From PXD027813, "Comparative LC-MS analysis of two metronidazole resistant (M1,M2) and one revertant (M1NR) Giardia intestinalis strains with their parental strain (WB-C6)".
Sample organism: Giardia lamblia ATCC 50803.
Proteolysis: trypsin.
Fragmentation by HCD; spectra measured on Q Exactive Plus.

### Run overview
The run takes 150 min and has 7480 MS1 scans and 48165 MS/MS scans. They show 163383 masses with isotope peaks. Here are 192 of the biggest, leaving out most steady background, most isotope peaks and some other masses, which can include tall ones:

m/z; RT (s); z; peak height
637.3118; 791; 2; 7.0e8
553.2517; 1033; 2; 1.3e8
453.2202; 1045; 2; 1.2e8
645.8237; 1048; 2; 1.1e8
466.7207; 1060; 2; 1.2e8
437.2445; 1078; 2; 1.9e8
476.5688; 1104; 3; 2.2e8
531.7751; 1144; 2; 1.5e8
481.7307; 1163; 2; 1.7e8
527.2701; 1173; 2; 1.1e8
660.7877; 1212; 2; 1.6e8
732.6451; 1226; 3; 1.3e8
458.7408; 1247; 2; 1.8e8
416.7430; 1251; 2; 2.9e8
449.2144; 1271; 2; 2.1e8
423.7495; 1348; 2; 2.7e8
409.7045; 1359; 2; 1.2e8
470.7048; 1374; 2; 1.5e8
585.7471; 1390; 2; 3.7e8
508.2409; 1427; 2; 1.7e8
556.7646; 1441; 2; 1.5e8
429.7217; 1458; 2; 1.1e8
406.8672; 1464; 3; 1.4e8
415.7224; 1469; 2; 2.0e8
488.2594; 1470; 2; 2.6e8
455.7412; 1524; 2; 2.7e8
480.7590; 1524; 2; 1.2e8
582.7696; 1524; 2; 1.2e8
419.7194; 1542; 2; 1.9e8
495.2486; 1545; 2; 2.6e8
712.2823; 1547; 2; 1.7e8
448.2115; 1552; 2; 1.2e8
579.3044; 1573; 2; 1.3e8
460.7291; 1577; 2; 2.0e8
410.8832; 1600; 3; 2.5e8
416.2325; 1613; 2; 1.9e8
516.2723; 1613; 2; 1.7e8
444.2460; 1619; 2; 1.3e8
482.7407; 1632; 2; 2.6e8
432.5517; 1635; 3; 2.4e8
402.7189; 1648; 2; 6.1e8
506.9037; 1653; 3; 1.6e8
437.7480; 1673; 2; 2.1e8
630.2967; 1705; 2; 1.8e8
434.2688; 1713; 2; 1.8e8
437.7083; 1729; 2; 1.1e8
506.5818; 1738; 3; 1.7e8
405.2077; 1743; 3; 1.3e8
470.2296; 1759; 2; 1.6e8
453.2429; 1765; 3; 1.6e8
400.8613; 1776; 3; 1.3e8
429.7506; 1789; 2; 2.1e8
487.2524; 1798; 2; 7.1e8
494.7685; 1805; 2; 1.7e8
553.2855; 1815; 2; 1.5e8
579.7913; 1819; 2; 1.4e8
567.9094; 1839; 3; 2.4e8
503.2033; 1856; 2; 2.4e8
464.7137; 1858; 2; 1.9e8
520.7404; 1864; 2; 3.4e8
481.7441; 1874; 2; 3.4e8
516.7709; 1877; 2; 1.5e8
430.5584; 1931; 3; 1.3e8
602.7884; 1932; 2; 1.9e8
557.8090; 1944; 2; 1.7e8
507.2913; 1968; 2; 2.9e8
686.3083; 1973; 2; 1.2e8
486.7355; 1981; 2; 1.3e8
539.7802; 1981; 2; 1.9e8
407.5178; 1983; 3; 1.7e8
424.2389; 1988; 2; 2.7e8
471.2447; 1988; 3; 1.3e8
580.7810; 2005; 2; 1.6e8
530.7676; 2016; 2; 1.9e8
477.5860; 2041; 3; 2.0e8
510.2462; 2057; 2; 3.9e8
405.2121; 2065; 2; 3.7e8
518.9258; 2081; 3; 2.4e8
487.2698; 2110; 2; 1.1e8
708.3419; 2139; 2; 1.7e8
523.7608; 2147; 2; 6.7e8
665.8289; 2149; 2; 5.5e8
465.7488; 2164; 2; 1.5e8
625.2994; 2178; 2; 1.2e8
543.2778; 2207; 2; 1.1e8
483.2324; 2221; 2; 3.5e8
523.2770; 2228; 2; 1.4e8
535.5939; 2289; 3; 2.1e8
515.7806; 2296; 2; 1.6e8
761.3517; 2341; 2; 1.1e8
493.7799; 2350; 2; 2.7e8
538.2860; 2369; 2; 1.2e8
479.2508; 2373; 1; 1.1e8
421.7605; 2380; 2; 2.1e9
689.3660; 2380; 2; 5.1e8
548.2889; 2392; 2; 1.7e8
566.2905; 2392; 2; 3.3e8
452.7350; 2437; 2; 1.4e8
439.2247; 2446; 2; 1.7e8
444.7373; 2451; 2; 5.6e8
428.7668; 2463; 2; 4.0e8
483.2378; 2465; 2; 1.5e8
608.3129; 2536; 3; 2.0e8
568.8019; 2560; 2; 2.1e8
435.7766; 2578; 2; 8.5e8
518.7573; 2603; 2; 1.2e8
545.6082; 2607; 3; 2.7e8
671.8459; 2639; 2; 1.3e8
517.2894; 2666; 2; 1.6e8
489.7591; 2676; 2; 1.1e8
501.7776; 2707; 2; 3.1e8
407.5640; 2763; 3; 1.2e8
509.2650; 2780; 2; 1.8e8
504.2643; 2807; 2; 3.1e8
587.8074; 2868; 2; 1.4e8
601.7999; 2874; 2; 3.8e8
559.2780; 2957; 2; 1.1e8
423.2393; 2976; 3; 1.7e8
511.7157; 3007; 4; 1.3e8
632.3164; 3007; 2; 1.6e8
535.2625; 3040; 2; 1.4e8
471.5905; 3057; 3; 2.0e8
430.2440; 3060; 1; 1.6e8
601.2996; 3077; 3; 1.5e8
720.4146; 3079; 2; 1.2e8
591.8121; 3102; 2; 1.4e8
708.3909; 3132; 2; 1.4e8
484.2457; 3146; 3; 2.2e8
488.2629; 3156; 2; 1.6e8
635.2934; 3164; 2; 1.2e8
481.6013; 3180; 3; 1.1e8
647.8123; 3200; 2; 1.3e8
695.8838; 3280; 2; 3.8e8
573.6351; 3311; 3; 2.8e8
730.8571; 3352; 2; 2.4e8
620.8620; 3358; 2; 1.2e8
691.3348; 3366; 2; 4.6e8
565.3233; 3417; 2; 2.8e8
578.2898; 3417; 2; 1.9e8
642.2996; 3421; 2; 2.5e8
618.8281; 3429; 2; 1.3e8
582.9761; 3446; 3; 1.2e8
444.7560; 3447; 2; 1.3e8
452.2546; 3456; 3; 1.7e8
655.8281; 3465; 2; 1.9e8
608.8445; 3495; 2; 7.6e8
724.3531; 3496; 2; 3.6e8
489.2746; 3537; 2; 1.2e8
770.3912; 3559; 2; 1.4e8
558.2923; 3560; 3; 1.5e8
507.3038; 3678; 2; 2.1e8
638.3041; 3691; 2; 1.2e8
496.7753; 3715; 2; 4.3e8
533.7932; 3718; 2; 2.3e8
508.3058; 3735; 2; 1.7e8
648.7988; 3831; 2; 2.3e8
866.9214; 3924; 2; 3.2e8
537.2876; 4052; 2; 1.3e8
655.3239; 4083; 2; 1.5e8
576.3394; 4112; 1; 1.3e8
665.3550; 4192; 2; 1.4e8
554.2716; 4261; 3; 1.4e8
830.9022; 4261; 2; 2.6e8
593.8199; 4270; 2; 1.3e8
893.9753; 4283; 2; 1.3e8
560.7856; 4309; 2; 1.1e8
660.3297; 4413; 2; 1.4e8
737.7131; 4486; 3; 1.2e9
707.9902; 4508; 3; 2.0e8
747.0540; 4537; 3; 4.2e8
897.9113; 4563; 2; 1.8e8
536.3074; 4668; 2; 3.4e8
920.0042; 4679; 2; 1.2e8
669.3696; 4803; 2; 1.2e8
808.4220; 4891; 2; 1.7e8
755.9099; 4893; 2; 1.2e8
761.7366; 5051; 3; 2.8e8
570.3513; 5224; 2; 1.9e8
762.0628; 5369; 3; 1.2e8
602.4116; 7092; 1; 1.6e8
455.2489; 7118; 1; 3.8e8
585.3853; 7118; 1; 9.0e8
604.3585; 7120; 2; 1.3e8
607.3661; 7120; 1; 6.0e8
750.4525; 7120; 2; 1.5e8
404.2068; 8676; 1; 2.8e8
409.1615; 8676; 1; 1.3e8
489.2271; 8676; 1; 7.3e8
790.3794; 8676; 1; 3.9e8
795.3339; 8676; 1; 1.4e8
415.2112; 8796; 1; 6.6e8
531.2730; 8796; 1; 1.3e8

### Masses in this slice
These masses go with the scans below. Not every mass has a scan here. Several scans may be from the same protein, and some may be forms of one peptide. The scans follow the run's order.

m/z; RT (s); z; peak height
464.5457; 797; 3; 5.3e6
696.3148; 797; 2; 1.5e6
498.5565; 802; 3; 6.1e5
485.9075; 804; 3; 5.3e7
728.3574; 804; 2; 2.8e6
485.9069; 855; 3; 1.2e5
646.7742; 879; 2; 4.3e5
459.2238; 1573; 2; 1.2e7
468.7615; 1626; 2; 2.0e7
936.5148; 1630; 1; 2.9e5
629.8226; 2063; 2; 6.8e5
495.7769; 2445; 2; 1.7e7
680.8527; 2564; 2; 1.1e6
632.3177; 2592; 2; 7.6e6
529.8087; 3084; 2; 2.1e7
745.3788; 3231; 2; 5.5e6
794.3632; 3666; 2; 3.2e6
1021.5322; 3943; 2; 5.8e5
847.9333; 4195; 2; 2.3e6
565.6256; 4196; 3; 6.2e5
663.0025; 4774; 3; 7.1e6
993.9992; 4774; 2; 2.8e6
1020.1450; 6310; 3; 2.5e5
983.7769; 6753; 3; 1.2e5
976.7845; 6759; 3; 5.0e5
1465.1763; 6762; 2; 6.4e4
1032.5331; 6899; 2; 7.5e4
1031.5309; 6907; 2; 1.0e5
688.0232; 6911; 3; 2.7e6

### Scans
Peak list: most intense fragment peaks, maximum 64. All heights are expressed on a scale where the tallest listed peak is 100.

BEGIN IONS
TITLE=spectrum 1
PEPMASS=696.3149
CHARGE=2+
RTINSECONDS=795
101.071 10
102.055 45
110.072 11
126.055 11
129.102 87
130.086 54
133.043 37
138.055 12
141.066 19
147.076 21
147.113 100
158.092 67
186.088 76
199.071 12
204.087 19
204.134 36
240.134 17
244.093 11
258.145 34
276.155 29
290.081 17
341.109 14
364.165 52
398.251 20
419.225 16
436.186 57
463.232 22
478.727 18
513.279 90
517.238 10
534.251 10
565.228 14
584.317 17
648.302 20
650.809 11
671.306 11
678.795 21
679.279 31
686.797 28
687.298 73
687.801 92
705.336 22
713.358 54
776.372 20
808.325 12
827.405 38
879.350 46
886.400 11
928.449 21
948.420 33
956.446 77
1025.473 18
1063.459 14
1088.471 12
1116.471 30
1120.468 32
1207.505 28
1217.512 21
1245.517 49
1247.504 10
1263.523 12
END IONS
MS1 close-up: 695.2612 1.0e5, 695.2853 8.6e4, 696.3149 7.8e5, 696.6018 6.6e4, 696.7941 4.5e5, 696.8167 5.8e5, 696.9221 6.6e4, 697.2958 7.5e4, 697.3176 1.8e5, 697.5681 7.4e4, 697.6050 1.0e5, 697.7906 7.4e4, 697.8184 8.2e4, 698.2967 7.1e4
Proposed peptide: RLQDAENEC[+57.0215]EK
Probability: 99%
Source protein: Ankyrin repeat protein 1 (GL50803_0041212, A0A644EYT1)
Peaks accounted for:
imm Q	101.071
imm E	102.055
y1-H2O	129.102
y1-NH3	130.086
imm C(cam)	133.043
y1	147.113
internal QD	244.093
y2-H2O	258.145
y2	276.155
internal EC[+57.0215]	290.081
b3	398.251
y3	436.186
b8^2+	478.727
b4	513.279
y4	565.228
b5	584.317
y5	679.279
precursor-NH3^2+	687.801
b6	713.358
b7	827.405
y7	879.350
a8	928.449
b8	956.446
b9	1116.471
y10-H2O	1217.512
b10	1245.517

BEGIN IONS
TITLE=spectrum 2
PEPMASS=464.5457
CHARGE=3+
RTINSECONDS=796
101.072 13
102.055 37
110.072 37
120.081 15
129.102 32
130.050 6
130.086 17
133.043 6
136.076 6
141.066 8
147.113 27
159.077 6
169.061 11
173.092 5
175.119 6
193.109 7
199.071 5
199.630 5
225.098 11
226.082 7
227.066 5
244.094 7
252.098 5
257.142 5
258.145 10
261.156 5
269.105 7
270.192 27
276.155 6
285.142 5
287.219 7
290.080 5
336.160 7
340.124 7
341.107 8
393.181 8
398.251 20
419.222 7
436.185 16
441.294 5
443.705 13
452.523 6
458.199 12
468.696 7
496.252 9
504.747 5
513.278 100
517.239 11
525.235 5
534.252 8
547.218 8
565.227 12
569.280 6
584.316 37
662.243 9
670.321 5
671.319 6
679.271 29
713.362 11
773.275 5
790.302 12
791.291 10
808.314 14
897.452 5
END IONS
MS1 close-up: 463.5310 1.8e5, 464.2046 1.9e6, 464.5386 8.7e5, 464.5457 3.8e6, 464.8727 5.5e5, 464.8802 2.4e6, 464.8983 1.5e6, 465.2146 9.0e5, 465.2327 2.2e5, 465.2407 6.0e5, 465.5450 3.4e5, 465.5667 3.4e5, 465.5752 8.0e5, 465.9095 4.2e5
The same neutral mass as scan 1, in a different charge state and at about the same time. The peaks in common include scan 1's b4, b5, b6, y1, y2, y3, y4 and y5.
Proposed peptide: RLQDAENEC[+57.0215]EK
Probability: 99%
Source protein: Ankyrin repeat protein 1 (GL50803_0041212, A0A644EYT1)
Peaks accounted for:
imm Q	101.072
imm E	102.055
y1-H2O	129.102
y1-NH3	130.086
imm C(cam)	133.043
y1	147.113
b3^2+	199.630
internal QD	244.094
b4^2+	257.142
y2-H2O	258.145
b2	270.192
y2	276.155
internal EC[+57.0215]	290.080
b3	398.251
y3	436.185
b4-NH3	496.252
b4	513.278
y4-H2O	547.218
y4	565.227
b5	584.316
y5-NH3	662.243
y5	679.271
b6	713.362
y6-H2O	790.302
y6-NH3	791.291
y6	808.314

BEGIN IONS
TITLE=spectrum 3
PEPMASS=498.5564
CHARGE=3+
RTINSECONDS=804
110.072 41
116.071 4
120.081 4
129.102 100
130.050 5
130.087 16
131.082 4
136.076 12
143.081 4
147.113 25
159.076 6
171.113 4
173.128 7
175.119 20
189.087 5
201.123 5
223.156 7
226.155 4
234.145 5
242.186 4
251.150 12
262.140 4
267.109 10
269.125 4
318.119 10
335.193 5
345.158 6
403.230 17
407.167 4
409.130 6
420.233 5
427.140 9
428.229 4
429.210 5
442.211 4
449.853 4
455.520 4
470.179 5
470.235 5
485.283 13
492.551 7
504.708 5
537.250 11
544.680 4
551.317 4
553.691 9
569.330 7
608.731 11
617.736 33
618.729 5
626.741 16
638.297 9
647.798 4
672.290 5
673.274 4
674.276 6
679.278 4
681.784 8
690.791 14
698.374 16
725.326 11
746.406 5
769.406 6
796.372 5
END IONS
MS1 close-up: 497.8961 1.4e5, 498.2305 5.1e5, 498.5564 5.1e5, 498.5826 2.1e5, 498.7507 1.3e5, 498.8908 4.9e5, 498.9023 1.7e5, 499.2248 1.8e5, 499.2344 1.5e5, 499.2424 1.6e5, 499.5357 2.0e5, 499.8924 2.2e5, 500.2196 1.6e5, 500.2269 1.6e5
Proposed peptide: LKEDAVDASQHDK with a calcium ion in place of two protons (+37.947 Da) (unlocalised)
Probability: 40%
Source protein: Ankyrin repeat protein 1 (GL50803_0041212, A0A644EYT1), if the peptide is right
Peaks accounted for:
imm H	110.072
y1-H2O	129.102
y1-NH3	130.087
y1	147.113
b2	242.186
y2	262.140
precursor-H2O^3+	492.551
y9^2+	504.708
y11-H2O^2+	617.736
y11^2+	626.741
b12^2+	674.276
y12-H2O^2+	681.784
y12^2+	690.791

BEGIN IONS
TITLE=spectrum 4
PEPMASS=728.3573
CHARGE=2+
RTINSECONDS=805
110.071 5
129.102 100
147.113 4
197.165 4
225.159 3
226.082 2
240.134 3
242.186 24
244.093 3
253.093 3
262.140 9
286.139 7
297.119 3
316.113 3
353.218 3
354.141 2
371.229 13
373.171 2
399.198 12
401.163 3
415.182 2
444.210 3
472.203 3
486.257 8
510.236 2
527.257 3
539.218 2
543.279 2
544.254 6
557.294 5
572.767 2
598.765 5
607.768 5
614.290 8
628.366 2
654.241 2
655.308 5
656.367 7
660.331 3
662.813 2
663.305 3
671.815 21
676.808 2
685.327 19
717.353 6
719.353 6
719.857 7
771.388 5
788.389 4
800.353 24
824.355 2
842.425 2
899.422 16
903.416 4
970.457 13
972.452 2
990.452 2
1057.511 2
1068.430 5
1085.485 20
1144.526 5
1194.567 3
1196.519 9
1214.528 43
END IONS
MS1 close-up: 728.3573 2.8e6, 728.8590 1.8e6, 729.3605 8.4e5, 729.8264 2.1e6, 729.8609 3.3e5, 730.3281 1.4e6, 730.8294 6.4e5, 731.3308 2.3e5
Proposed peptide: LKEDAVDASQHDK
Probability: 99%
Source protein: Ankyrin repeat protein 1 (GL50803_0041212, A0A644EYT1)
Peaks accounted for:
imm H	110.071
y1-H2O	129.102
y1	147.113
b2-NH3	225.159
b2	242.186
internal HD	253.093
y2	262.140
internal DAV	286.139
internal EDA	316.113
b3-H2O	353.218
b3	371.229
internal KED	373.171
y3	399.198
internal EDAV	415.182
internal KEDA	444.210
b4	486.257
y4-NH3	510.236
y4	527.257
b5	557.294
y11-H2O^2+	598.765
y11^2+	607.768
y5	614.290
a6	628.366
b12^2+	655.308
b6	656.367
y12-H2O^2+	662.813
y12-NH3^2+	663.305
y12^2+	671.815
y6	685.327
precursor-H2O^2+	719.353
precursor-H2O^2+ 13C	719.857
b7	771.388
y7	800.353
b8	842.425
y8	899.422
y9	970.457
b10	1057.511
y10	1085.485
b11	1194.567
y11-H2O	1196.519
y11	1214.528

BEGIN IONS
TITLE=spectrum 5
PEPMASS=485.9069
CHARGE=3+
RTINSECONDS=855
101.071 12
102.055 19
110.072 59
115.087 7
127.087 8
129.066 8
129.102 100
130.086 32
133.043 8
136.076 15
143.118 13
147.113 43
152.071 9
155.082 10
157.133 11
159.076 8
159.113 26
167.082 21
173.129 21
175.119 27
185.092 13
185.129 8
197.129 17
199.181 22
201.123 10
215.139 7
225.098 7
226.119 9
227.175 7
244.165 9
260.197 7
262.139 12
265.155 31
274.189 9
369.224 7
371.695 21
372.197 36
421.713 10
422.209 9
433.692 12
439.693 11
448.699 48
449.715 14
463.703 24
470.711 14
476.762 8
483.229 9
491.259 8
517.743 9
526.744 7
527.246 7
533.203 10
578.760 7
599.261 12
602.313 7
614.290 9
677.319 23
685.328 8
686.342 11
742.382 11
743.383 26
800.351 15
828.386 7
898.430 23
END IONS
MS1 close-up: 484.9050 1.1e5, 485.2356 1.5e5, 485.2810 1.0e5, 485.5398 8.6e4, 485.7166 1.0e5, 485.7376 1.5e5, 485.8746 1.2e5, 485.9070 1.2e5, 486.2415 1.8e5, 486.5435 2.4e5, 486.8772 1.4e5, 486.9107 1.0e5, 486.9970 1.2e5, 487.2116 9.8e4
The same neutral mass as scan 4, at another charge. The peaks in common include that scan's y1, y2, y5, y6 and y7.
Proposed peptide: LKEDAVDASQHDK
Probability: 90%
Source protein: Ankyrin repeat protein 1 (GL50803_0041212, A0A644EYT1)
Peaks accounted for:
imm Q	101.071
imm E	102.055
imm H	110.072
y1-H2O	129.102
y1-NH3	130.086
y1	147.113
y2	262.139
b8^2+	421.713
y11-NH3^2+	599.261
y5	614.290
y6	685.328
y7	800.351

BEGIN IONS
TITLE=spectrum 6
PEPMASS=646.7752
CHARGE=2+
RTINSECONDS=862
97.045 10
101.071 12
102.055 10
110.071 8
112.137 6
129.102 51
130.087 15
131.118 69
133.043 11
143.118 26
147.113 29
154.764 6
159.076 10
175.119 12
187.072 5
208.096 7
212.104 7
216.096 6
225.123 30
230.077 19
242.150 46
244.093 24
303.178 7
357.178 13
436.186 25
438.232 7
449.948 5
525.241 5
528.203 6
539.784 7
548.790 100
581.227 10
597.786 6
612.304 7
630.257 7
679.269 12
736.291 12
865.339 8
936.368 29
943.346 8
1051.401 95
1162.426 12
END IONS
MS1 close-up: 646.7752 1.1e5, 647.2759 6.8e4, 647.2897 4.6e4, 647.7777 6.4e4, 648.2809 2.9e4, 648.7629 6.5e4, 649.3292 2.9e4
Proposed peptide: LQDAENE[+57.0215]C[+57.0215]EK
Probability: 40%
Close rivals: LQDAE[+57.0215]NEC[+57.0215]EK [35%]
Source protein: Ankyrin repeat protein 1 (GL50803_0041212, A0A644EYT1), if the peptide is right
Fragments explained for the first candidate:
imm Q	101.071
imm E	102.055
y1-H2O	129.102
y1-NH3	130.087
imm C(cam)	133.043
y1	147.113
internal DA-CO	159.076
internal DA	187.072
internal QD-CO	216.096
b2-NH3	225.123
b2	242.150
internal QD	244.093
b3	357.178
y3	436.186
y9-H2O^2+	581.227
y5	736.291
y6	865.339
y7	936.368
y8	1051.401
y9-NH3	1162.426

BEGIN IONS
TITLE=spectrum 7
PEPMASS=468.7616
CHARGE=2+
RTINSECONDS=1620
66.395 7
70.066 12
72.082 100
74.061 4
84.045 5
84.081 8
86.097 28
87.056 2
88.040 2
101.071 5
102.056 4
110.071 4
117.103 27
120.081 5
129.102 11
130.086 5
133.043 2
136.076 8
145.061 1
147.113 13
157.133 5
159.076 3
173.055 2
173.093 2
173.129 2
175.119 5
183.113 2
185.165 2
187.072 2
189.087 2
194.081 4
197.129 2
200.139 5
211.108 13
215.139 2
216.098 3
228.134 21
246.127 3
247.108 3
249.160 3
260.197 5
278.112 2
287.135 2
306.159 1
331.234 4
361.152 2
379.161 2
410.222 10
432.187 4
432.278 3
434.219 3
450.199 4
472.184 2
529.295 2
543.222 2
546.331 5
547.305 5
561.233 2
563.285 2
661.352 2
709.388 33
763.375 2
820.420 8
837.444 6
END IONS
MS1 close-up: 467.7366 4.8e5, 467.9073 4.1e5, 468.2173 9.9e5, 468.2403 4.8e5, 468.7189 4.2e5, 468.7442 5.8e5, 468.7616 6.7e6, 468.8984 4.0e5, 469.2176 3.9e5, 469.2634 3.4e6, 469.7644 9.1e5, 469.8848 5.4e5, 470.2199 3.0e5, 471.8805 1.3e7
Proposed peptide: VQYNTAIK
Probability: 99%
Source protein: Ankyrin repeat protein 1 (GL50803_0041212, A0A644EYT1)
Peaks accounted for:
imm V	72.082
imm T	74.061
imm Q-NH3	84.045
imm K-NH3	84.081
imm L/I	86.097
imm N	87.056
imm Q	101.071
y1-H2O	129.102
y1-NH3	130.086
imm Y	136.076
y1	147.113
internal TA	173.093
a2	200.139
b2-NH3	211.108
internal NT	216.098
b2	228.134
y2	260.197
internal YN	278.112
internal NTA	287.135
y3	331.234
internal YNT-H2O	361.152
internal YNT	379.161
y7-H2O^2+	410.222
y4	432.278
internal YNTA	450.199
y5-NH3	529.295
y6	709.388
y7-NH3	820.420
y7	837.444

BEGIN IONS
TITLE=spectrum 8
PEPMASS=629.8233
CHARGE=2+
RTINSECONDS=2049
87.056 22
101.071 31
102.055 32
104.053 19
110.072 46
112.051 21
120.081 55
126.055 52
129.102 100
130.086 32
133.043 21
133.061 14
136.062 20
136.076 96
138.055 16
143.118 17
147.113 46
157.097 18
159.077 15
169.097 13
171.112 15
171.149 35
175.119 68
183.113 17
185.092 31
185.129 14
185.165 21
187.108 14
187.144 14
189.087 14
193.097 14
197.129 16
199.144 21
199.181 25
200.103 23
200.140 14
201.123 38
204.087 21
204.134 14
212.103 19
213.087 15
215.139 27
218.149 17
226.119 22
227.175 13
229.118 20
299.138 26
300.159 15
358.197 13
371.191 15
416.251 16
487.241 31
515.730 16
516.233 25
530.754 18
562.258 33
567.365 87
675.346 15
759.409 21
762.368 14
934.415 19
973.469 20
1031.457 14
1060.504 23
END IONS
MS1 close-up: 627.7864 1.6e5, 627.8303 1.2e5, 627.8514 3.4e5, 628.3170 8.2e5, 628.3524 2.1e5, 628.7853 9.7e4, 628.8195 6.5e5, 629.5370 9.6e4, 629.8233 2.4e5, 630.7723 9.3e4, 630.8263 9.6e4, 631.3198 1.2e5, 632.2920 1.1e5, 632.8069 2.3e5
Proposed peptide: VVSPNSIADNSR
Probability: 99%
Source protein: Ankyrin repeat protein 1 (GL50803_0041212, A0A644EYT1)
Peaks accounted for:
imm N	87.056
a2	171.149
y1	175.119
b2	199.144
y9^2+	487.241
y10^2+	530.754
y5	562.258
y6	675.346
y7	762.368
y9	973.469
y10	1060.504

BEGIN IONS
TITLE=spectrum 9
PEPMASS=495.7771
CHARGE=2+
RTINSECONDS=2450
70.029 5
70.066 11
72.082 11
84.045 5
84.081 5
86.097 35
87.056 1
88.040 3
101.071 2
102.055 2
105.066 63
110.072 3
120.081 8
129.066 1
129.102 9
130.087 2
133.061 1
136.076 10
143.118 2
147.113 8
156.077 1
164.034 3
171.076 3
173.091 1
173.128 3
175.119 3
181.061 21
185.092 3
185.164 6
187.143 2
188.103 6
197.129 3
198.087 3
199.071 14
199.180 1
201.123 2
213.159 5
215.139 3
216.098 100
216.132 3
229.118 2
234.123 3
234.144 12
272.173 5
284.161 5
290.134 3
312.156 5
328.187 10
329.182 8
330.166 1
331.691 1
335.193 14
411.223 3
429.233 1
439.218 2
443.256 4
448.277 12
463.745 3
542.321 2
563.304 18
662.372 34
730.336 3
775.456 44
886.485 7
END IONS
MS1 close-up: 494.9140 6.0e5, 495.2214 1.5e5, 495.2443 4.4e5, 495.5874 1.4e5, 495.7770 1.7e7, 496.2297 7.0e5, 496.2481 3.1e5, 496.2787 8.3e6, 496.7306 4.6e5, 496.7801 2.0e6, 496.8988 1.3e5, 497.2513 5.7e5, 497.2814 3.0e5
Proposed peptide: SQIVDLTSK
Probability: 99%
Source protein: Ankyrin repeat protein 1 (GL50803_0041212, A0A644EYT1)
Peaks accounted for:
imm V	72.082
imm Q-NH3	84.045
imm K-NH3	84.081
imm L/I	86.097
imm D	88.040
imm Q	101.071
y1-H2O	129.102
y1-NH3	130.087
y1	147.113
internal IV-CO	185.164
internal LT-CO	187.143
a2	188.103
internal LT-H2O	197.129
b2-H2O	198.087
b2-NH3	199.071
internal DL-CO	201.123
internal IV	213.159
internal LT	215.139
b2	216.098
y2-H2O	216.132
internal DL	229.118
y2	234.144
b3-NH3	312.156
internal IVD	328.187
b3	329.182
internal DLT	330.166
y6^2+	331.691
y3	335.193
b4-NH3	411.223
internal VDLT	429.233
y8-H2O^2+	443.256
y4	448.277
y5	563.304
y6	662.372
y7	775.456
y8-NH3	886.485

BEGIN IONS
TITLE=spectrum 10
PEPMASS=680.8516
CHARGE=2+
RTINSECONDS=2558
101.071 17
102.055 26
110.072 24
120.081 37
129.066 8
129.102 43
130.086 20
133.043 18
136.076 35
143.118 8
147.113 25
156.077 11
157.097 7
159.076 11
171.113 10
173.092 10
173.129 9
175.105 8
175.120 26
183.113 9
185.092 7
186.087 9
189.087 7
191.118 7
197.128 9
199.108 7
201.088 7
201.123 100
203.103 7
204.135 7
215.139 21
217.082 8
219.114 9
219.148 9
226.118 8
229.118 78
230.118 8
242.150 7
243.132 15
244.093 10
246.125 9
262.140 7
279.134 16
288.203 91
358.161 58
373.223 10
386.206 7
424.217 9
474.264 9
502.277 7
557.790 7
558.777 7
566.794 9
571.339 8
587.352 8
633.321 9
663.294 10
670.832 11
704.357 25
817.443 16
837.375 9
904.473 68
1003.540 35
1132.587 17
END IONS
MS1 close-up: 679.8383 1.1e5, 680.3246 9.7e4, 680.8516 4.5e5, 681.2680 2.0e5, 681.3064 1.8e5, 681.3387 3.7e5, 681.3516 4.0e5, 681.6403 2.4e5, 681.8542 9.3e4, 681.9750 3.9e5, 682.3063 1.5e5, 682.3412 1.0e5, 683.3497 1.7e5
Proposed peptide: DLEVSLANEKDK
Probability: 99%
Source protein: Ankyrin repeat protein 1 (GL50803_0041212, A0A644EYT1)
Peaks accounted for:
imm E	102.055
y1-H2O	129.102
y1-NH3	130.086
y1	147.113
internal AN	186.087
a2	201.123
internal LE-CO	215.139
b2	229.118
internal LE	243.132
internal NE	244.093
y2	262.140
b3	358.161
internal SLAN	386.206
y9^2+	502.277
y10-H2O^2+	557.790
y10^2+	566.794
y5	633.321
y6	704.357
y7	817.443
y8	904.473
y9	1003.540
y10	1132.587

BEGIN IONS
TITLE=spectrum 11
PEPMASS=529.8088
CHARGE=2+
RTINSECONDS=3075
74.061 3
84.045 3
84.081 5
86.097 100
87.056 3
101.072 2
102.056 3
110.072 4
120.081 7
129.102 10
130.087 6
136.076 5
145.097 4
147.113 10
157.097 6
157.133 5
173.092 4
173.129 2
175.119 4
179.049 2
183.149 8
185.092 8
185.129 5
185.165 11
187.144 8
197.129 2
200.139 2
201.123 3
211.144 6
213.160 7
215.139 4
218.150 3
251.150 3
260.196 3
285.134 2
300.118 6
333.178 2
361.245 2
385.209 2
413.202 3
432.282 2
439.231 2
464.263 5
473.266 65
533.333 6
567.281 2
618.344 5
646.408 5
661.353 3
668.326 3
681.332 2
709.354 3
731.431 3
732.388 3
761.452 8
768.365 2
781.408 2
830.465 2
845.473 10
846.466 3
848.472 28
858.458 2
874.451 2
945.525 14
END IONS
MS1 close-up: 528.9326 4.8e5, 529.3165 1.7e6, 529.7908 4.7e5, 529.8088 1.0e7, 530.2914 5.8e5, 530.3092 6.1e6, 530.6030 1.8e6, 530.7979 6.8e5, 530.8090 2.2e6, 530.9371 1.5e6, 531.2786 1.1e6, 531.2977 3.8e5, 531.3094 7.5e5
Proposed peptide: IPSDITATIK
Probability: 99%
Source protein: Ankyrin repeat protein 1 (GL50803_0041212, A0A644EYT1)
Peaks accounted for:
imm T	74.061
imm K-NH3	84.081
imm L/I	86.097
y1-H2O	129.102
y1-NH3	130.087
internal TA-CO	145.097
y1	147.113
internal PS-CO	157.097
internal TA	173.092
a2	183.149
internal PS	185.092
internal IT-CO	187.144
internal IT-H2O	197.129
b2	211.144
internal IT	215.139
y2	260.196
internal PSD	300.118
y3	361.245
a4	385.209
b4	413.202
y4	432.282
y9-H2O^2+	464.263
y9^2+	473.266
y5	533.333
y6	646.408
b8-H2O	781.408
y8-H2O	830.465
y8	848.472
y9	945.525

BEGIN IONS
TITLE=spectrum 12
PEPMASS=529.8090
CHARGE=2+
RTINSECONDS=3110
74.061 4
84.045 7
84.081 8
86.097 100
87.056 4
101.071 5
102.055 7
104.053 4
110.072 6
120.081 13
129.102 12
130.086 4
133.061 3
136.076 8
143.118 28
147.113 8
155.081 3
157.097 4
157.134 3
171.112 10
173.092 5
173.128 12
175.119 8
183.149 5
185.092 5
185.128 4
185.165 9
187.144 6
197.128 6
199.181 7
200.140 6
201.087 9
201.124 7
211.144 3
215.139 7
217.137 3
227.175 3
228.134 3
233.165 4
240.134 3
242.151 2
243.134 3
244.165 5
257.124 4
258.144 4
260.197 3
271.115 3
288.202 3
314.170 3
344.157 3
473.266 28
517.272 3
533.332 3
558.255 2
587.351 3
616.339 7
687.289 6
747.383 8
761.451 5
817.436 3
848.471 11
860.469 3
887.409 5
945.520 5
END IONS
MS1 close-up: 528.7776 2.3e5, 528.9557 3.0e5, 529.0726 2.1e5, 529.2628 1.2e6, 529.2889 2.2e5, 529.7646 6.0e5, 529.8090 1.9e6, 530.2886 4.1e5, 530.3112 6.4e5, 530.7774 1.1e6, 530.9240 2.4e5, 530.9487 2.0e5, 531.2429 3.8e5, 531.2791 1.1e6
Same precursor as scan 11. Shared peaks include scan 11's b2, y1, y2, y5, y8, y9 and y9^2+.
Proposed peptide: IPSDITATIK
Probability: 99%
Source protein: Ankyrin repeat protein 1 (GL50803_0041212, A0A644EYT1)
Peaks accounted for:
imm T	74.061
imm K-NH3	84.081
imm L/I	86.097
y1-H2O	129.102
y1-NH3	130.086
y1	147.113
a2	183.149
b2	211.144
y2	260.197
y9^2+	473.266
y5	533.332
y8	848.471
y9	945.520

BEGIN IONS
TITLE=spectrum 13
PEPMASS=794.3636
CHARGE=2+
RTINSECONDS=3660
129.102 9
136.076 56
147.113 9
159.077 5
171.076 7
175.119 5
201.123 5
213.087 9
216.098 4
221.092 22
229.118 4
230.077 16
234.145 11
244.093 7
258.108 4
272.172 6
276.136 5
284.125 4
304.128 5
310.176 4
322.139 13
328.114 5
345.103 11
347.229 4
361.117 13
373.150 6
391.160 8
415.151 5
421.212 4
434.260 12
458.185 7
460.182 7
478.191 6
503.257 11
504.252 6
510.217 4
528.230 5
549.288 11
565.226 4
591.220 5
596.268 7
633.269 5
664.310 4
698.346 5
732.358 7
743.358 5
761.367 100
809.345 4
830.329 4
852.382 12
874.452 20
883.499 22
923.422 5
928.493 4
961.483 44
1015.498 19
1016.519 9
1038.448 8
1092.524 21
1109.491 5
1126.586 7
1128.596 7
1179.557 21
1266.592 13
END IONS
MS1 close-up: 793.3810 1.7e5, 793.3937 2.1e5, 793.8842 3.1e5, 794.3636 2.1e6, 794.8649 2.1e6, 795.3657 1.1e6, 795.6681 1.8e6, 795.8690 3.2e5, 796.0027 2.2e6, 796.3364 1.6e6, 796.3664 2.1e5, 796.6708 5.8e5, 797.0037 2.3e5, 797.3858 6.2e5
Proposed peptide: YGTSSMSLPDDSLSK
Probability: 99%
Source protein: Ankyrin repeat protein 1 (GL50803_0041212, A0A644EYT1)
Peaks accounted for:
y1-H2O	129.102
imm Y	136.076
y1	147.113
internal GT	159.077
internal SL	201.123
internal PD	213.087
b2	221.092
y2	234.145
b3-H2O	304.128
b3	322.139
internal PDD	328.114
y3	347.229
b4-H2O	391.160
y4	434.260
b5-H2O	478.191
internal PDDSL	528.230
y5	549.288
y6	664.310
y7-H2O	743.358
y7	761.367
b8-H2O	809.345
y8	874.452
y9	961.483
y10	1092.524
y11	1179.557
y12	1266.592
Apparently also in the isolation window: NDMVNEPGLLPSSGR (2+, m/z 793.39): y1 175.119, b2 230.077, b3 361.117, b4 460.182, y5 503.257, y9 883.499, y11 1126.586

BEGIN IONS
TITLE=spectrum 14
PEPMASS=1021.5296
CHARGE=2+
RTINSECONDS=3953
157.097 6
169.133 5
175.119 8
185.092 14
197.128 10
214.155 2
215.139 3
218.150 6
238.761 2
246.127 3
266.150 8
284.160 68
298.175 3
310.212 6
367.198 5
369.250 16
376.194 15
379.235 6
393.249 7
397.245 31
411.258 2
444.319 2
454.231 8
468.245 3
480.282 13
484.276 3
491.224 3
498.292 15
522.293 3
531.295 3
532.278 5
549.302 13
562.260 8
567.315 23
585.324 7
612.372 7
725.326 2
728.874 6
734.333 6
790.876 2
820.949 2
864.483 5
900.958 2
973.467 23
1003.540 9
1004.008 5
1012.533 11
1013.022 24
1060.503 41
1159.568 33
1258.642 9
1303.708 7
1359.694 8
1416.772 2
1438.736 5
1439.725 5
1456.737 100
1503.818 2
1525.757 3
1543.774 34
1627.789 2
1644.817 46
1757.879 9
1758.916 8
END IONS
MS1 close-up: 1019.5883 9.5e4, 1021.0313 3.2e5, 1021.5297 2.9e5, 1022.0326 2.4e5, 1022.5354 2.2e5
Proposed peptide: SPVITSPTVVSPNSIADNSR picked at isotope +1
Probability: 99%
Source protein: Ankyrin repeat protein 1 (GL50803_0041212, A0A644EYT1)
Peaks accounted for:
a2	157.097
internal PV-CO	169.133
y1	175.119
b2	185.092
internal PV	197.128
internal IT	215.139
b3-H2O	266.150
b3	284.160
internal PTV	298.175
internal PVI	310.212
a4	369.250
y3	376.194
b4-H2O	379.235
b4	397.245
internal PVIT	411.258
b5-H2O	480.282
internal PTVVS	484.276
y4	491.224
b5	498.292
y5	562.260
b6-H2O	567.315
b6	585.324
y14^2+	728.874
b9-H2O	864.483
y9	973.467
y10	1060.503
y11	1159.568
y12	1258.642
y13	1359.694
y14-H2O	1438.736
y14-NH3	1439.725
y14	1456.737
y15-H2O	1525.757
y15	1543.774
y16-NH3	1627.789
y16	1644.817

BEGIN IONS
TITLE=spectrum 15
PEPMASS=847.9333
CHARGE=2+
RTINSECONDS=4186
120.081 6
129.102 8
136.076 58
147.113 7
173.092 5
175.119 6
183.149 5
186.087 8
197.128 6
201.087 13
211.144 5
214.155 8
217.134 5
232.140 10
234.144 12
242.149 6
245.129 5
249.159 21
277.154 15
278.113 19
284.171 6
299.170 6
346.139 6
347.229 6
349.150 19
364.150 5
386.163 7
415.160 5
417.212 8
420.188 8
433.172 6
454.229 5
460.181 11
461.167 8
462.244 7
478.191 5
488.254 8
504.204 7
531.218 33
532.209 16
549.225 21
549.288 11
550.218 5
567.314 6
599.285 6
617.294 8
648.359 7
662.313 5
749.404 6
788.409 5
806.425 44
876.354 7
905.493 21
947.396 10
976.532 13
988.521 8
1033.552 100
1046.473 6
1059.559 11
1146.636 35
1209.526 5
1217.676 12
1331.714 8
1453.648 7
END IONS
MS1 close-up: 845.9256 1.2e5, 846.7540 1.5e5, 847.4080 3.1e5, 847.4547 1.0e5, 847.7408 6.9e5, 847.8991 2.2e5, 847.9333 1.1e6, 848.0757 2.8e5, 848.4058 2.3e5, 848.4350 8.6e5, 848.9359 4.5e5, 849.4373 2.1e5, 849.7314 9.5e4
Proposed peptide: EAYNAIGAVGTVSDISK
Probability: 99%
Source protein: Ankyrin repeat protein 1 (GL50803_0041212, A0A644EYT1)
Peaks accounted for:
y1-H2O	129.102
imm Y	136.076
y1	147.113
a2	173.092
internal NA	186.087
b2	201.087
y2	234.144
internal AIG	242.149
internal YN	278.113
internal NAI	299.170
b3-H2O	346.139
y3	347.229
internal AYN	349.150
b3	364.150
internal AYNA	420.188
b4-H2O	460.181
b4-NH3	461.167
b4	478.191
b5-H2O	531.218
b5-NH3	532.209
b5	549.225
y5	549.288
y6	648.359
b6	662.313
y7	749.404
y8-H2O	788.409
y8	806.425
y9	905.493
y10	976.532
y11	1033.552
y12	1146.636
y13	1217.676
y14	1331.714

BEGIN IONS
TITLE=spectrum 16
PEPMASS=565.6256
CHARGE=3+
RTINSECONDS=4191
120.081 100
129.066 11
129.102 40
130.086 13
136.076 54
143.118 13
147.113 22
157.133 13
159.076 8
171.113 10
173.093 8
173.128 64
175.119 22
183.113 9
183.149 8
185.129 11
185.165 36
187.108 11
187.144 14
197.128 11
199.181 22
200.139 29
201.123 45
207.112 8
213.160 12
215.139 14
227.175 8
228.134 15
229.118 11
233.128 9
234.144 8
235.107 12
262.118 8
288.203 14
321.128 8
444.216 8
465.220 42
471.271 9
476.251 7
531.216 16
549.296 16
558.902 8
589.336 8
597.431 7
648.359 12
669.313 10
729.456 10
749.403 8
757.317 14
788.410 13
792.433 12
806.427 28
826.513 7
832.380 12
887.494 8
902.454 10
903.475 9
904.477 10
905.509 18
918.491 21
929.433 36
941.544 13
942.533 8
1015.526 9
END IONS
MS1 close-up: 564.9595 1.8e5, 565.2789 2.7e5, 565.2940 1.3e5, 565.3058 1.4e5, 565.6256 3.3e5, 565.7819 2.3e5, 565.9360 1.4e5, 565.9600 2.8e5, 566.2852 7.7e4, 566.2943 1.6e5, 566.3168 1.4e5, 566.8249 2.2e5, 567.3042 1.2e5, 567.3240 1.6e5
The same neutral mass as scan 15, at another charge and at about the same time. Recurring here: scan 15's y1, y2, y5, y6, y7, y8 and y9.
Proposed peptide: EAYNAIGAVGTVSDISK
Probability: 90%
Source protein: Ankyrin repeat protein 1 (GL50803_0041212, A0A644EYT1)
Peaks accounted for:
y1-H2O	129.102
y1-NH3	130.086
imm Y	136.076
y1	147.113
a2	173.093
internal GAV	228.134
y2	234.144
b5-H2O	531.216
y5	549.296
y6	648.359
y7	749.403
y8-H2O	788.410
y8	806.427
y9-H2O	887.494
y9	905.509
b10-NH3	929.433
y11-H2O	1015.526

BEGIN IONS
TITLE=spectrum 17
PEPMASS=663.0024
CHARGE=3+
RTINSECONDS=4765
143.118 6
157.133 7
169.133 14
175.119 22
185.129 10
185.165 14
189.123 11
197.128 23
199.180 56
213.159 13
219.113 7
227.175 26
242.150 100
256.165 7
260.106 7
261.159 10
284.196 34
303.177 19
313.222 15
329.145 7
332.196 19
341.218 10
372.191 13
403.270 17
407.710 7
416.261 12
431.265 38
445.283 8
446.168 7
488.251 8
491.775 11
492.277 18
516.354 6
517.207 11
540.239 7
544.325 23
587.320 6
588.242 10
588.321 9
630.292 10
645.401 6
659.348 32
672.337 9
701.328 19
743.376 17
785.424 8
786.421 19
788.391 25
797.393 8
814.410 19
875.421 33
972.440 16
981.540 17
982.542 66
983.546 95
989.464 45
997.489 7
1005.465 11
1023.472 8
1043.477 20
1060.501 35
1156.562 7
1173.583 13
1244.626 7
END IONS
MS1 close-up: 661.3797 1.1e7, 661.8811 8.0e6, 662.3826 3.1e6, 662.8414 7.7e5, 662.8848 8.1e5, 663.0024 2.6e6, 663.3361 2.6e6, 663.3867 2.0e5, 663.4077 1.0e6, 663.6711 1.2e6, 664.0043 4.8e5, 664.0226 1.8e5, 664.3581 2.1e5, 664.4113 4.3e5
Proposed peptide: IIADMQAALANSEDQIQR
Probability: 99%
Source protein: Ankyrin repeat protein 1 (GL50803_0041212, A0A644EYT1)
Peaks accounted for:
y1	175.119
a2	199.180
b2	227.175
internal AAL	256.165
y2	303.177
y3	416.261
internal ADMQ	446.168
y4	544.325
y5	659.348
b6	672.337
b7	743.376
a8	786.421
y6	788.391
b8-NH3	797.393
b8	814.410
y7	875.421
y8-NH3	972.440
y8	989.464
y9-NH3	1043.477
y9	1060.501
y10-NH3	1156.562
y10	1173.583
y11	1244.626

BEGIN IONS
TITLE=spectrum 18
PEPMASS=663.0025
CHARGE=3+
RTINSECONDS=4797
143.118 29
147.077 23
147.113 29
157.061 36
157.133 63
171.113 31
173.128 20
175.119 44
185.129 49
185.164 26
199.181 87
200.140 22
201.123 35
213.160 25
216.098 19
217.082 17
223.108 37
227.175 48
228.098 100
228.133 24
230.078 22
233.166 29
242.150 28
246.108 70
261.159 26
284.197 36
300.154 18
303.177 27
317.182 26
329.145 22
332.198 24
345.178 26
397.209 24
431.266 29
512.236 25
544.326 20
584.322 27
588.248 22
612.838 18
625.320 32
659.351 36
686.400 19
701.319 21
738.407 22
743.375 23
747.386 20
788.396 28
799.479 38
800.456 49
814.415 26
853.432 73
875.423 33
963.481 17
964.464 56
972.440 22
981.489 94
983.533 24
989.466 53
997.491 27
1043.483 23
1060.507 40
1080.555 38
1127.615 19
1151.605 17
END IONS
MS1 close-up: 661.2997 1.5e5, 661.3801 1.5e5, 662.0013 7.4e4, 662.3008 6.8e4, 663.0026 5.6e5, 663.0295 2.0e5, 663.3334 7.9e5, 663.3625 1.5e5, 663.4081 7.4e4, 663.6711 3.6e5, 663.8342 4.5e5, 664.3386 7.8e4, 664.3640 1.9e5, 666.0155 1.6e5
Same precursor as scan 17. Recurring here: scan 17's y1, y2, y4, y5, y6, y7, y8 and y9.
Proposed peptide: IIADMQAALANSEDQIQR
Probability: 99%
Source protein: Ankyrin repeat protein 1 (GL50803_0041212, A0A644EYT1)
Peaks accounted for:
y1	175.119
a2	199.181
b2	227.175
internal IAD	300.154
y2	303.177
y4	544.326
y5	659.351
b7	743.375
y6	788.396
b8	814.415
y7	875.423
y8-NH3	972.440
y8	989.466
y9-NH3	1043.483
y9	1060.507

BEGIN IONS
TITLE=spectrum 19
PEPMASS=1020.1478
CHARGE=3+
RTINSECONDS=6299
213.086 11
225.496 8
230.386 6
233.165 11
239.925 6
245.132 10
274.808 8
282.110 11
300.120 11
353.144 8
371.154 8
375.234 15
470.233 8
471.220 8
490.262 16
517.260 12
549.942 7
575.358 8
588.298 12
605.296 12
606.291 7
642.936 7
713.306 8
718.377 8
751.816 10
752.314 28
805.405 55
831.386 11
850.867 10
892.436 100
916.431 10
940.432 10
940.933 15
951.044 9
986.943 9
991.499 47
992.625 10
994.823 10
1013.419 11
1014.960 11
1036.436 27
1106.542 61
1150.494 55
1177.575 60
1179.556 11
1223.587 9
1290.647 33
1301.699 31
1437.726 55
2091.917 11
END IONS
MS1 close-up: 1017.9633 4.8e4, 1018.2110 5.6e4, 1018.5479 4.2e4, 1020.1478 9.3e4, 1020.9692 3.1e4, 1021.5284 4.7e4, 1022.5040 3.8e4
Proposed peptide: KFC[+57.0215]DEN[+0.9840]GIANPDSAVFLADVSSIDDLSR picked at isotope +2
Probability: 90%
Source protein: Ankyrin repeat protein 1 (GL50803_0041212, A0A644EYT1)
Peaks accounted for:
internal PD	213.086
internal PDS-H2O	282.110
internal PDS	300.120
internal PDSA	371.154
y3	375.234
y4	490.262
y5	605.296
y6	718.377
b14-H2O^2+	751.816
b14-NH3^2+	752.314
y7	805.405
y8	892.436
b17^2+	940.432
b17^2+ 13C	940.933
y9	991.499
b9	1036.436
y10	1106.542
b10	1150.494
y11	1177.575
y12	1290.647
y13	1437.726

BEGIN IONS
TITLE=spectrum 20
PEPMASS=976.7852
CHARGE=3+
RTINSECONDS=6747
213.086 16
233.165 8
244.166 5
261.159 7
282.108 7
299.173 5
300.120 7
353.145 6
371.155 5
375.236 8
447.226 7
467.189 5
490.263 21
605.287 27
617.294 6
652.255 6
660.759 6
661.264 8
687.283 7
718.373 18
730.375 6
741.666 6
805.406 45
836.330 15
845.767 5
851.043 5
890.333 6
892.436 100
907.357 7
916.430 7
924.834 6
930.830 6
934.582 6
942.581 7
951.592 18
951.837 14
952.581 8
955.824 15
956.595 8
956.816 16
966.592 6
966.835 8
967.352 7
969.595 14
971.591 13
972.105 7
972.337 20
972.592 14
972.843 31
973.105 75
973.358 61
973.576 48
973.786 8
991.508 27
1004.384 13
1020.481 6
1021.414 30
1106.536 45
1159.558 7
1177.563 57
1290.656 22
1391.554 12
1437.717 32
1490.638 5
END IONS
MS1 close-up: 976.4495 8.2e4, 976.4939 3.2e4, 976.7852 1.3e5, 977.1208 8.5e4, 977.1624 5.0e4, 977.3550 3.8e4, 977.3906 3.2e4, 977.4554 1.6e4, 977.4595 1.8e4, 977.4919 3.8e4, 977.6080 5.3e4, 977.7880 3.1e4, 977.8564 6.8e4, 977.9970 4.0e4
Proposed peptide: FC[+57.0215]DENGIANPDSAVFLADVSSIDDLSR picked at isotope +1
Probability: 99%
Source protein: Ankyrin repeat protein 1 (GL50803_0041212, A0A644EYT1)
Peaks accounted for:
internal PD	213.086
internal FL-CO	233.165
internal FL	261.159
internal PDS-H2O	282.108
internal IAN	299.173
internal PDS	300.120
internal PDSA	371.155
y3	375.236
internal FLAD	447.226
y4	490.263
y5	605.287
internal PDSAVF	617.294
y6	718.373
y7	805.406
b7	836.330
b8-NH3	890.333
y8	892.436
b8	907.357
y9	991.508
b9-NH3	1004.384
b9	1021.414
y10	1106.536
y11-H2O	1159.558
y11	1177.563
y12	1290.656
b13	1391.554
y13	1437.717
b14	1490.638

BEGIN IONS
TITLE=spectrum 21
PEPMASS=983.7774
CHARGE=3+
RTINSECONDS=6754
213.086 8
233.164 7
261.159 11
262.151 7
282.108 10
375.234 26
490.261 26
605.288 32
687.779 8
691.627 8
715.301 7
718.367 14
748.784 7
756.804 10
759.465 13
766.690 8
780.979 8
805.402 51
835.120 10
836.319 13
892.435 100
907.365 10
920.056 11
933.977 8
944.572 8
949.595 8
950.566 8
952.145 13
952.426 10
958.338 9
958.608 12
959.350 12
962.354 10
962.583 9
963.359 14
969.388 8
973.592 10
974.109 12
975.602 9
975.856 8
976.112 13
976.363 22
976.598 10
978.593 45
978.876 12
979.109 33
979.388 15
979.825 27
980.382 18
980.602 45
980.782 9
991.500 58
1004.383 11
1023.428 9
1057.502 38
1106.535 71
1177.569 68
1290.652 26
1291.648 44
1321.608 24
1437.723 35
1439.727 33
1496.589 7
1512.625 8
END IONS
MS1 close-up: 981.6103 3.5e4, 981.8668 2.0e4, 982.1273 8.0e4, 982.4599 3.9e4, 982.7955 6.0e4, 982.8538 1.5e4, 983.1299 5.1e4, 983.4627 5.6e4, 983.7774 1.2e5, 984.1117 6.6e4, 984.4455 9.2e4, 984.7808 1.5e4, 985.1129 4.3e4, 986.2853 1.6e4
Proposed peptide: FC[+57.0215]DENGIANPDSAVFLADVSSIDDLSR and a sodium ion in place of a proton (+21.982 Da), position not fixed by the fragments
Probability: 90%
Source protein: Ankyrin repeat protein 1 (GL50803_0041212, A0A644EYT1)
Peaks accounted for:
internal FL-CO	233.164
internal FL	261.159
y2	262.151
y3	375.234
y4	490.261
y5	605.288
y6	718.367
y7	805.402
b7	836.319
y8	892.435
b8	907.365
y9	991.500
b9-NH3	1004.383
y20^2+	1057.502
y10	1106.535
y11	1177.569
y12	1290.652
y25^2+	1321.608
y13	1437.723

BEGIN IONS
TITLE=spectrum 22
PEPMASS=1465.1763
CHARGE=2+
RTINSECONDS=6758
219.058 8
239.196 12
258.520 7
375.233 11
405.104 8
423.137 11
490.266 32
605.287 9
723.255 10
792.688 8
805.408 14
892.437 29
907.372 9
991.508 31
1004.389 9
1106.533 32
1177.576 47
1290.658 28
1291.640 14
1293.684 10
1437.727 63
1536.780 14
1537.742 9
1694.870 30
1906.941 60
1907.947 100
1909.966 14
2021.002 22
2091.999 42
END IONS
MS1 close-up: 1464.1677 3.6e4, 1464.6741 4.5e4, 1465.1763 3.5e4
Proposed peptide: FC[+57.0215]DENGIANPDSAVFLADVSSIDDLSR picked at isotope +2
Probability: 99%
Source protein: Ankyrin repeat protein 1 (GL50803_0041212, A0A644EYT1)
Peaks accounted for:
y3	375.233
b3	423.137
y4	490.266
y5	605.287
y7	805.408
y8	892.437
b8	907.372
y9	991.508
b9-NH3	1004.389
y10	1106.533
y11	1177.576
y12	1290.658
y13	1437.727
y14	1536.780
y16	1694.870
y18	1906.941
y18 13C	1907.947
y19	2021.002
y20	2091.999

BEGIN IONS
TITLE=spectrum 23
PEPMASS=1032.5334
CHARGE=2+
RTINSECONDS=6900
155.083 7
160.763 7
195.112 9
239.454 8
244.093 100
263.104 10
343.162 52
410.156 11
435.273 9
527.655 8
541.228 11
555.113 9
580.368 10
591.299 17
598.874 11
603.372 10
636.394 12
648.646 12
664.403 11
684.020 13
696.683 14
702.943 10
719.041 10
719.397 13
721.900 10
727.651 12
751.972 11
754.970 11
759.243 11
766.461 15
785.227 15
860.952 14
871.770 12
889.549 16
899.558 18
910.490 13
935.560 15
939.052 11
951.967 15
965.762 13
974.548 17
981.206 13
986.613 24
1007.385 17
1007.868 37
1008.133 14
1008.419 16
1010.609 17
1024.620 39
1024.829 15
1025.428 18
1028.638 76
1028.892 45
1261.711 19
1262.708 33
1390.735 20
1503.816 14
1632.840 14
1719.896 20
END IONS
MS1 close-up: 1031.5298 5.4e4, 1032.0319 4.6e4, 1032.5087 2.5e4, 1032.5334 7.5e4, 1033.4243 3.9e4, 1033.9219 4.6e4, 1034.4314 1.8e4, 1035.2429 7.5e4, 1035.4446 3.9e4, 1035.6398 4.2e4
Proposed peptide: DQVSELESSLAALKDELSK picked at isotope +2
Probability: 99%
Source protein: Ankyrin repeat protein 1 (GL50803_0041212, A0A644EYT1)
Peaks accounted for:
b2	244.093
b3	343.162
b5-H2O	541.228
y5	591.299
y6	719.397
y9	974.548
y12	1261.711
y12 13C	1262.708
y13	1390.735
y14	1503.816
y15	1632.840
y16	1719.896

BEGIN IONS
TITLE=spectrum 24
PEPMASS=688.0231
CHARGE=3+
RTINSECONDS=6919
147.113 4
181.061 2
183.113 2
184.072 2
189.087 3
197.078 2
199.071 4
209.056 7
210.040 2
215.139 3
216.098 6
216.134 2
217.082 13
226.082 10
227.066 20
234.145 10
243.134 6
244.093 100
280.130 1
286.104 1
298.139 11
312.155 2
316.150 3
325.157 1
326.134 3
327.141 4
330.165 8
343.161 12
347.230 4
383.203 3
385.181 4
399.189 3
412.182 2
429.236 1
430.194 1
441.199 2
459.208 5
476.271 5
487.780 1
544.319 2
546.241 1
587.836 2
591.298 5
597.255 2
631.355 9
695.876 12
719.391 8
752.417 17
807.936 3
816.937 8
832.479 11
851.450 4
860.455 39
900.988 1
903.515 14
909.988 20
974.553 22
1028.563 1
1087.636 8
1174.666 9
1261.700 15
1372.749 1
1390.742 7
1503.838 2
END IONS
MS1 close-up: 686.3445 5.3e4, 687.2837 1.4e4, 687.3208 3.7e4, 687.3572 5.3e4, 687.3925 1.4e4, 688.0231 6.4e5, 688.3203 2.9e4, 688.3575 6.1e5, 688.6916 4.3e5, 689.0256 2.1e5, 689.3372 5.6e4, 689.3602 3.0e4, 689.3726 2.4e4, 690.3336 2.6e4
Proposed peptide: DQVSELESSLAALKDELSK
Probability: 99%
Source protein: Ankyrin repeat protein 1 (GL50803_0041212, A0A644EYT1)
Peaks accounted for:
y1	147.113
internal SE-CO	189.087
internal SE-H2O	199.071
internal EL-CO	215.139
a2	216.098
y2-H2O	216.134
internal SE	217.082
b2-H2O	226.082
b2-NH3	227.066
y2	234.145
internal EL	243.134
b2	244.093
internal VSE-H2O	298.139
internal SEL-H2O	312.155
internal VSE	316.150
b3-NH3	326.134
internal SEL	330.165
b3	343.161
y3	347.230
b4-H2O	412.182
internal VSEL	429.236
b4	430.194
internal SELE	459.208
y4	476.271
y9^2+	487.780
y10^2+	544.319
y11^2+	587.836
y5	591.298
y12^2+	631.355
y13^2+	695.876
y6	719.391
y14^2+	752.417
y15-H2O^2+	807.936
y15^2+	816.937
y7	832.479
y16-H2O^2+	851.450
y16^2+	860.455
y17-H2O^2+	900.988
y8	903.515
y17^2+	909.988
y9	974.553
y10	1087.636
y11	1174.666
y12	1261.700
y13	1390.742
y14	1503.838

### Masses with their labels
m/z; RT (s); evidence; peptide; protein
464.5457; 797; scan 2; RLQDAENEC[+57.0215]EK; Ankyrin repeat protein 1 (A0A644EYT1)
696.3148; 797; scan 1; RLQDAENEC[+57.0215]EK; Ankyrin repeat protein 1 (A0A644EYT1)
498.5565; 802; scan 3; LKEDAVDASQHDK with a calcium ion in place of two protons (+37.947 Da) (unlocalised) (only a guess); Ankyrin repeat protein 1 (A0A644EYT1), if the peptide is right
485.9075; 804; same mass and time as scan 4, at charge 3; LKEDAVDASQHDK; Ankyrin repeat protein 1 (A0A644EYT1)
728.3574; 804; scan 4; LKEDAVDASQHDK; Ankyrin repeat protein 1 (A0A644EYT1)
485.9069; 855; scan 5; LKEDAVDASQHDK; Ankyrin repeat protein 1 (A0A644EYT1)
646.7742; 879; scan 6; LQDAENE[+57.0215]C[+57.0215]EK (only a guess); Ankyrin repeat protein 1 (A0A644EYT1), if the peptide is right
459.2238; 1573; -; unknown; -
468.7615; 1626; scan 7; VQYNTAIK; Ankyrin repeat protein 1 (A0A644EYT1)
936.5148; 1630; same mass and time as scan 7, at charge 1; VQYNTAIK; Ankyrin repeat protein 1 (A0A644EYT1)
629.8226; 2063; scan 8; VVSPNSIADNSR; Ankyrin repeat protein 1 (A0A644EYT1)
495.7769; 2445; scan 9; SQIVDLTSK; Ankyrin repeat protein 1 (A0A644EYT1)
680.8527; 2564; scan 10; DLEVSLANEKDK; Ankyrin repeat protein 1 (A0A644EYT1)
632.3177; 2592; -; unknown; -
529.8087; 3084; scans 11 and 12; IPSDITATIK; Ankyrin repeat protein 1 (A0A644EYT1)
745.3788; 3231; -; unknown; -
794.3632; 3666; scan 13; YGTSSMSLPDDSLSK; Ankyrin repeat protein 1 (A0A644EYT1)
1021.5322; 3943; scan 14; SPVITSPTVVSPNSIADNSR picked at isotope +1; Ankyrin repeat protein 1 (A0A644EYT1)
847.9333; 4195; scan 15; EAYNAIGAVGTVSDISK; Ankyrin repeat protein 1 (A0A644EYT1)
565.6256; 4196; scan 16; EAYNAIGAVGTVSDISK; Ankyrin repeat protein 1 (A0A644EYT1)
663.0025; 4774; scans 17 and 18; IIADMQAALANSEDQIQR; Ankyrin repeat protein 1 (A0A644EYT1)
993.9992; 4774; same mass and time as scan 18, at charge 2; IIADMQAALANSEDQIQR; Ankyrin repeat protein 1 (A0A644EYT1)
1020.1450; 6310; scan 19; KFC[+57.0215]DEN[+0.9840]GIANPDSAVFLADVSSIDDLSR picked at isotope +2; Ankyrin repeat protein 1 (A0A644EYT1)
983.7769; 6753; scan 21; FC[+57.0215]DENGIANPDSAVFLADVSSIDDLSR and a sodium ion in place of a proton (+21.982 Da), position not fixed by the fragments; Ankyrin repeat protein 1 (A0A644EYT1)
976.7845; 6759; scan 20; FC[+57.0215]DENGIANPDSAVFLADVSSIDDLSR picked at isotope +1; Ankyrin repeat protein 1 (A0A644EYT1)
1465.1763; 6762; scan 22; FC[+57.0215]DENGIANPDSAVFLADVSSIDDLSR picked at isotope +2; Ankyrin repeat protein 1 (A0A644EYT1)
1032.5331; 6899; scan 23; DQVSELESSLAALKDELSK picked at isotope +2; Ankyrin repeat protein 1 (A0A644EYT1)
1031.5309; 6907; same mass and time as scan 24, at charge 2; DQVSELESSLAALKDELSK; Ankyrin repeat protein 1 (A0A644EYT1)
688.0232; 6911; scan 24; DQVSELESSLAALKDELSK; Ankyrin repeat protein 1 (A0A644EYT1)

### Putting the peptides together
- Scans 1, 2, 4, 5, 7, 8, 9, 10, 11, 12, 13, 14, 15, 16, 17, 18, 19, 20, 21, 22, 23 and 24: 14 peptides of Ankyrin repeat protein 1 (GL50803_0041212, A0A644EYT1). These scans cover residues 1301-1331, 1370-1388, 1396-1416, 1419-1426, 1437-1464, 1519-1542, 1545-1556 and 1580-1616 of its 1620 residues. Scans 3 and 6 may belong here too.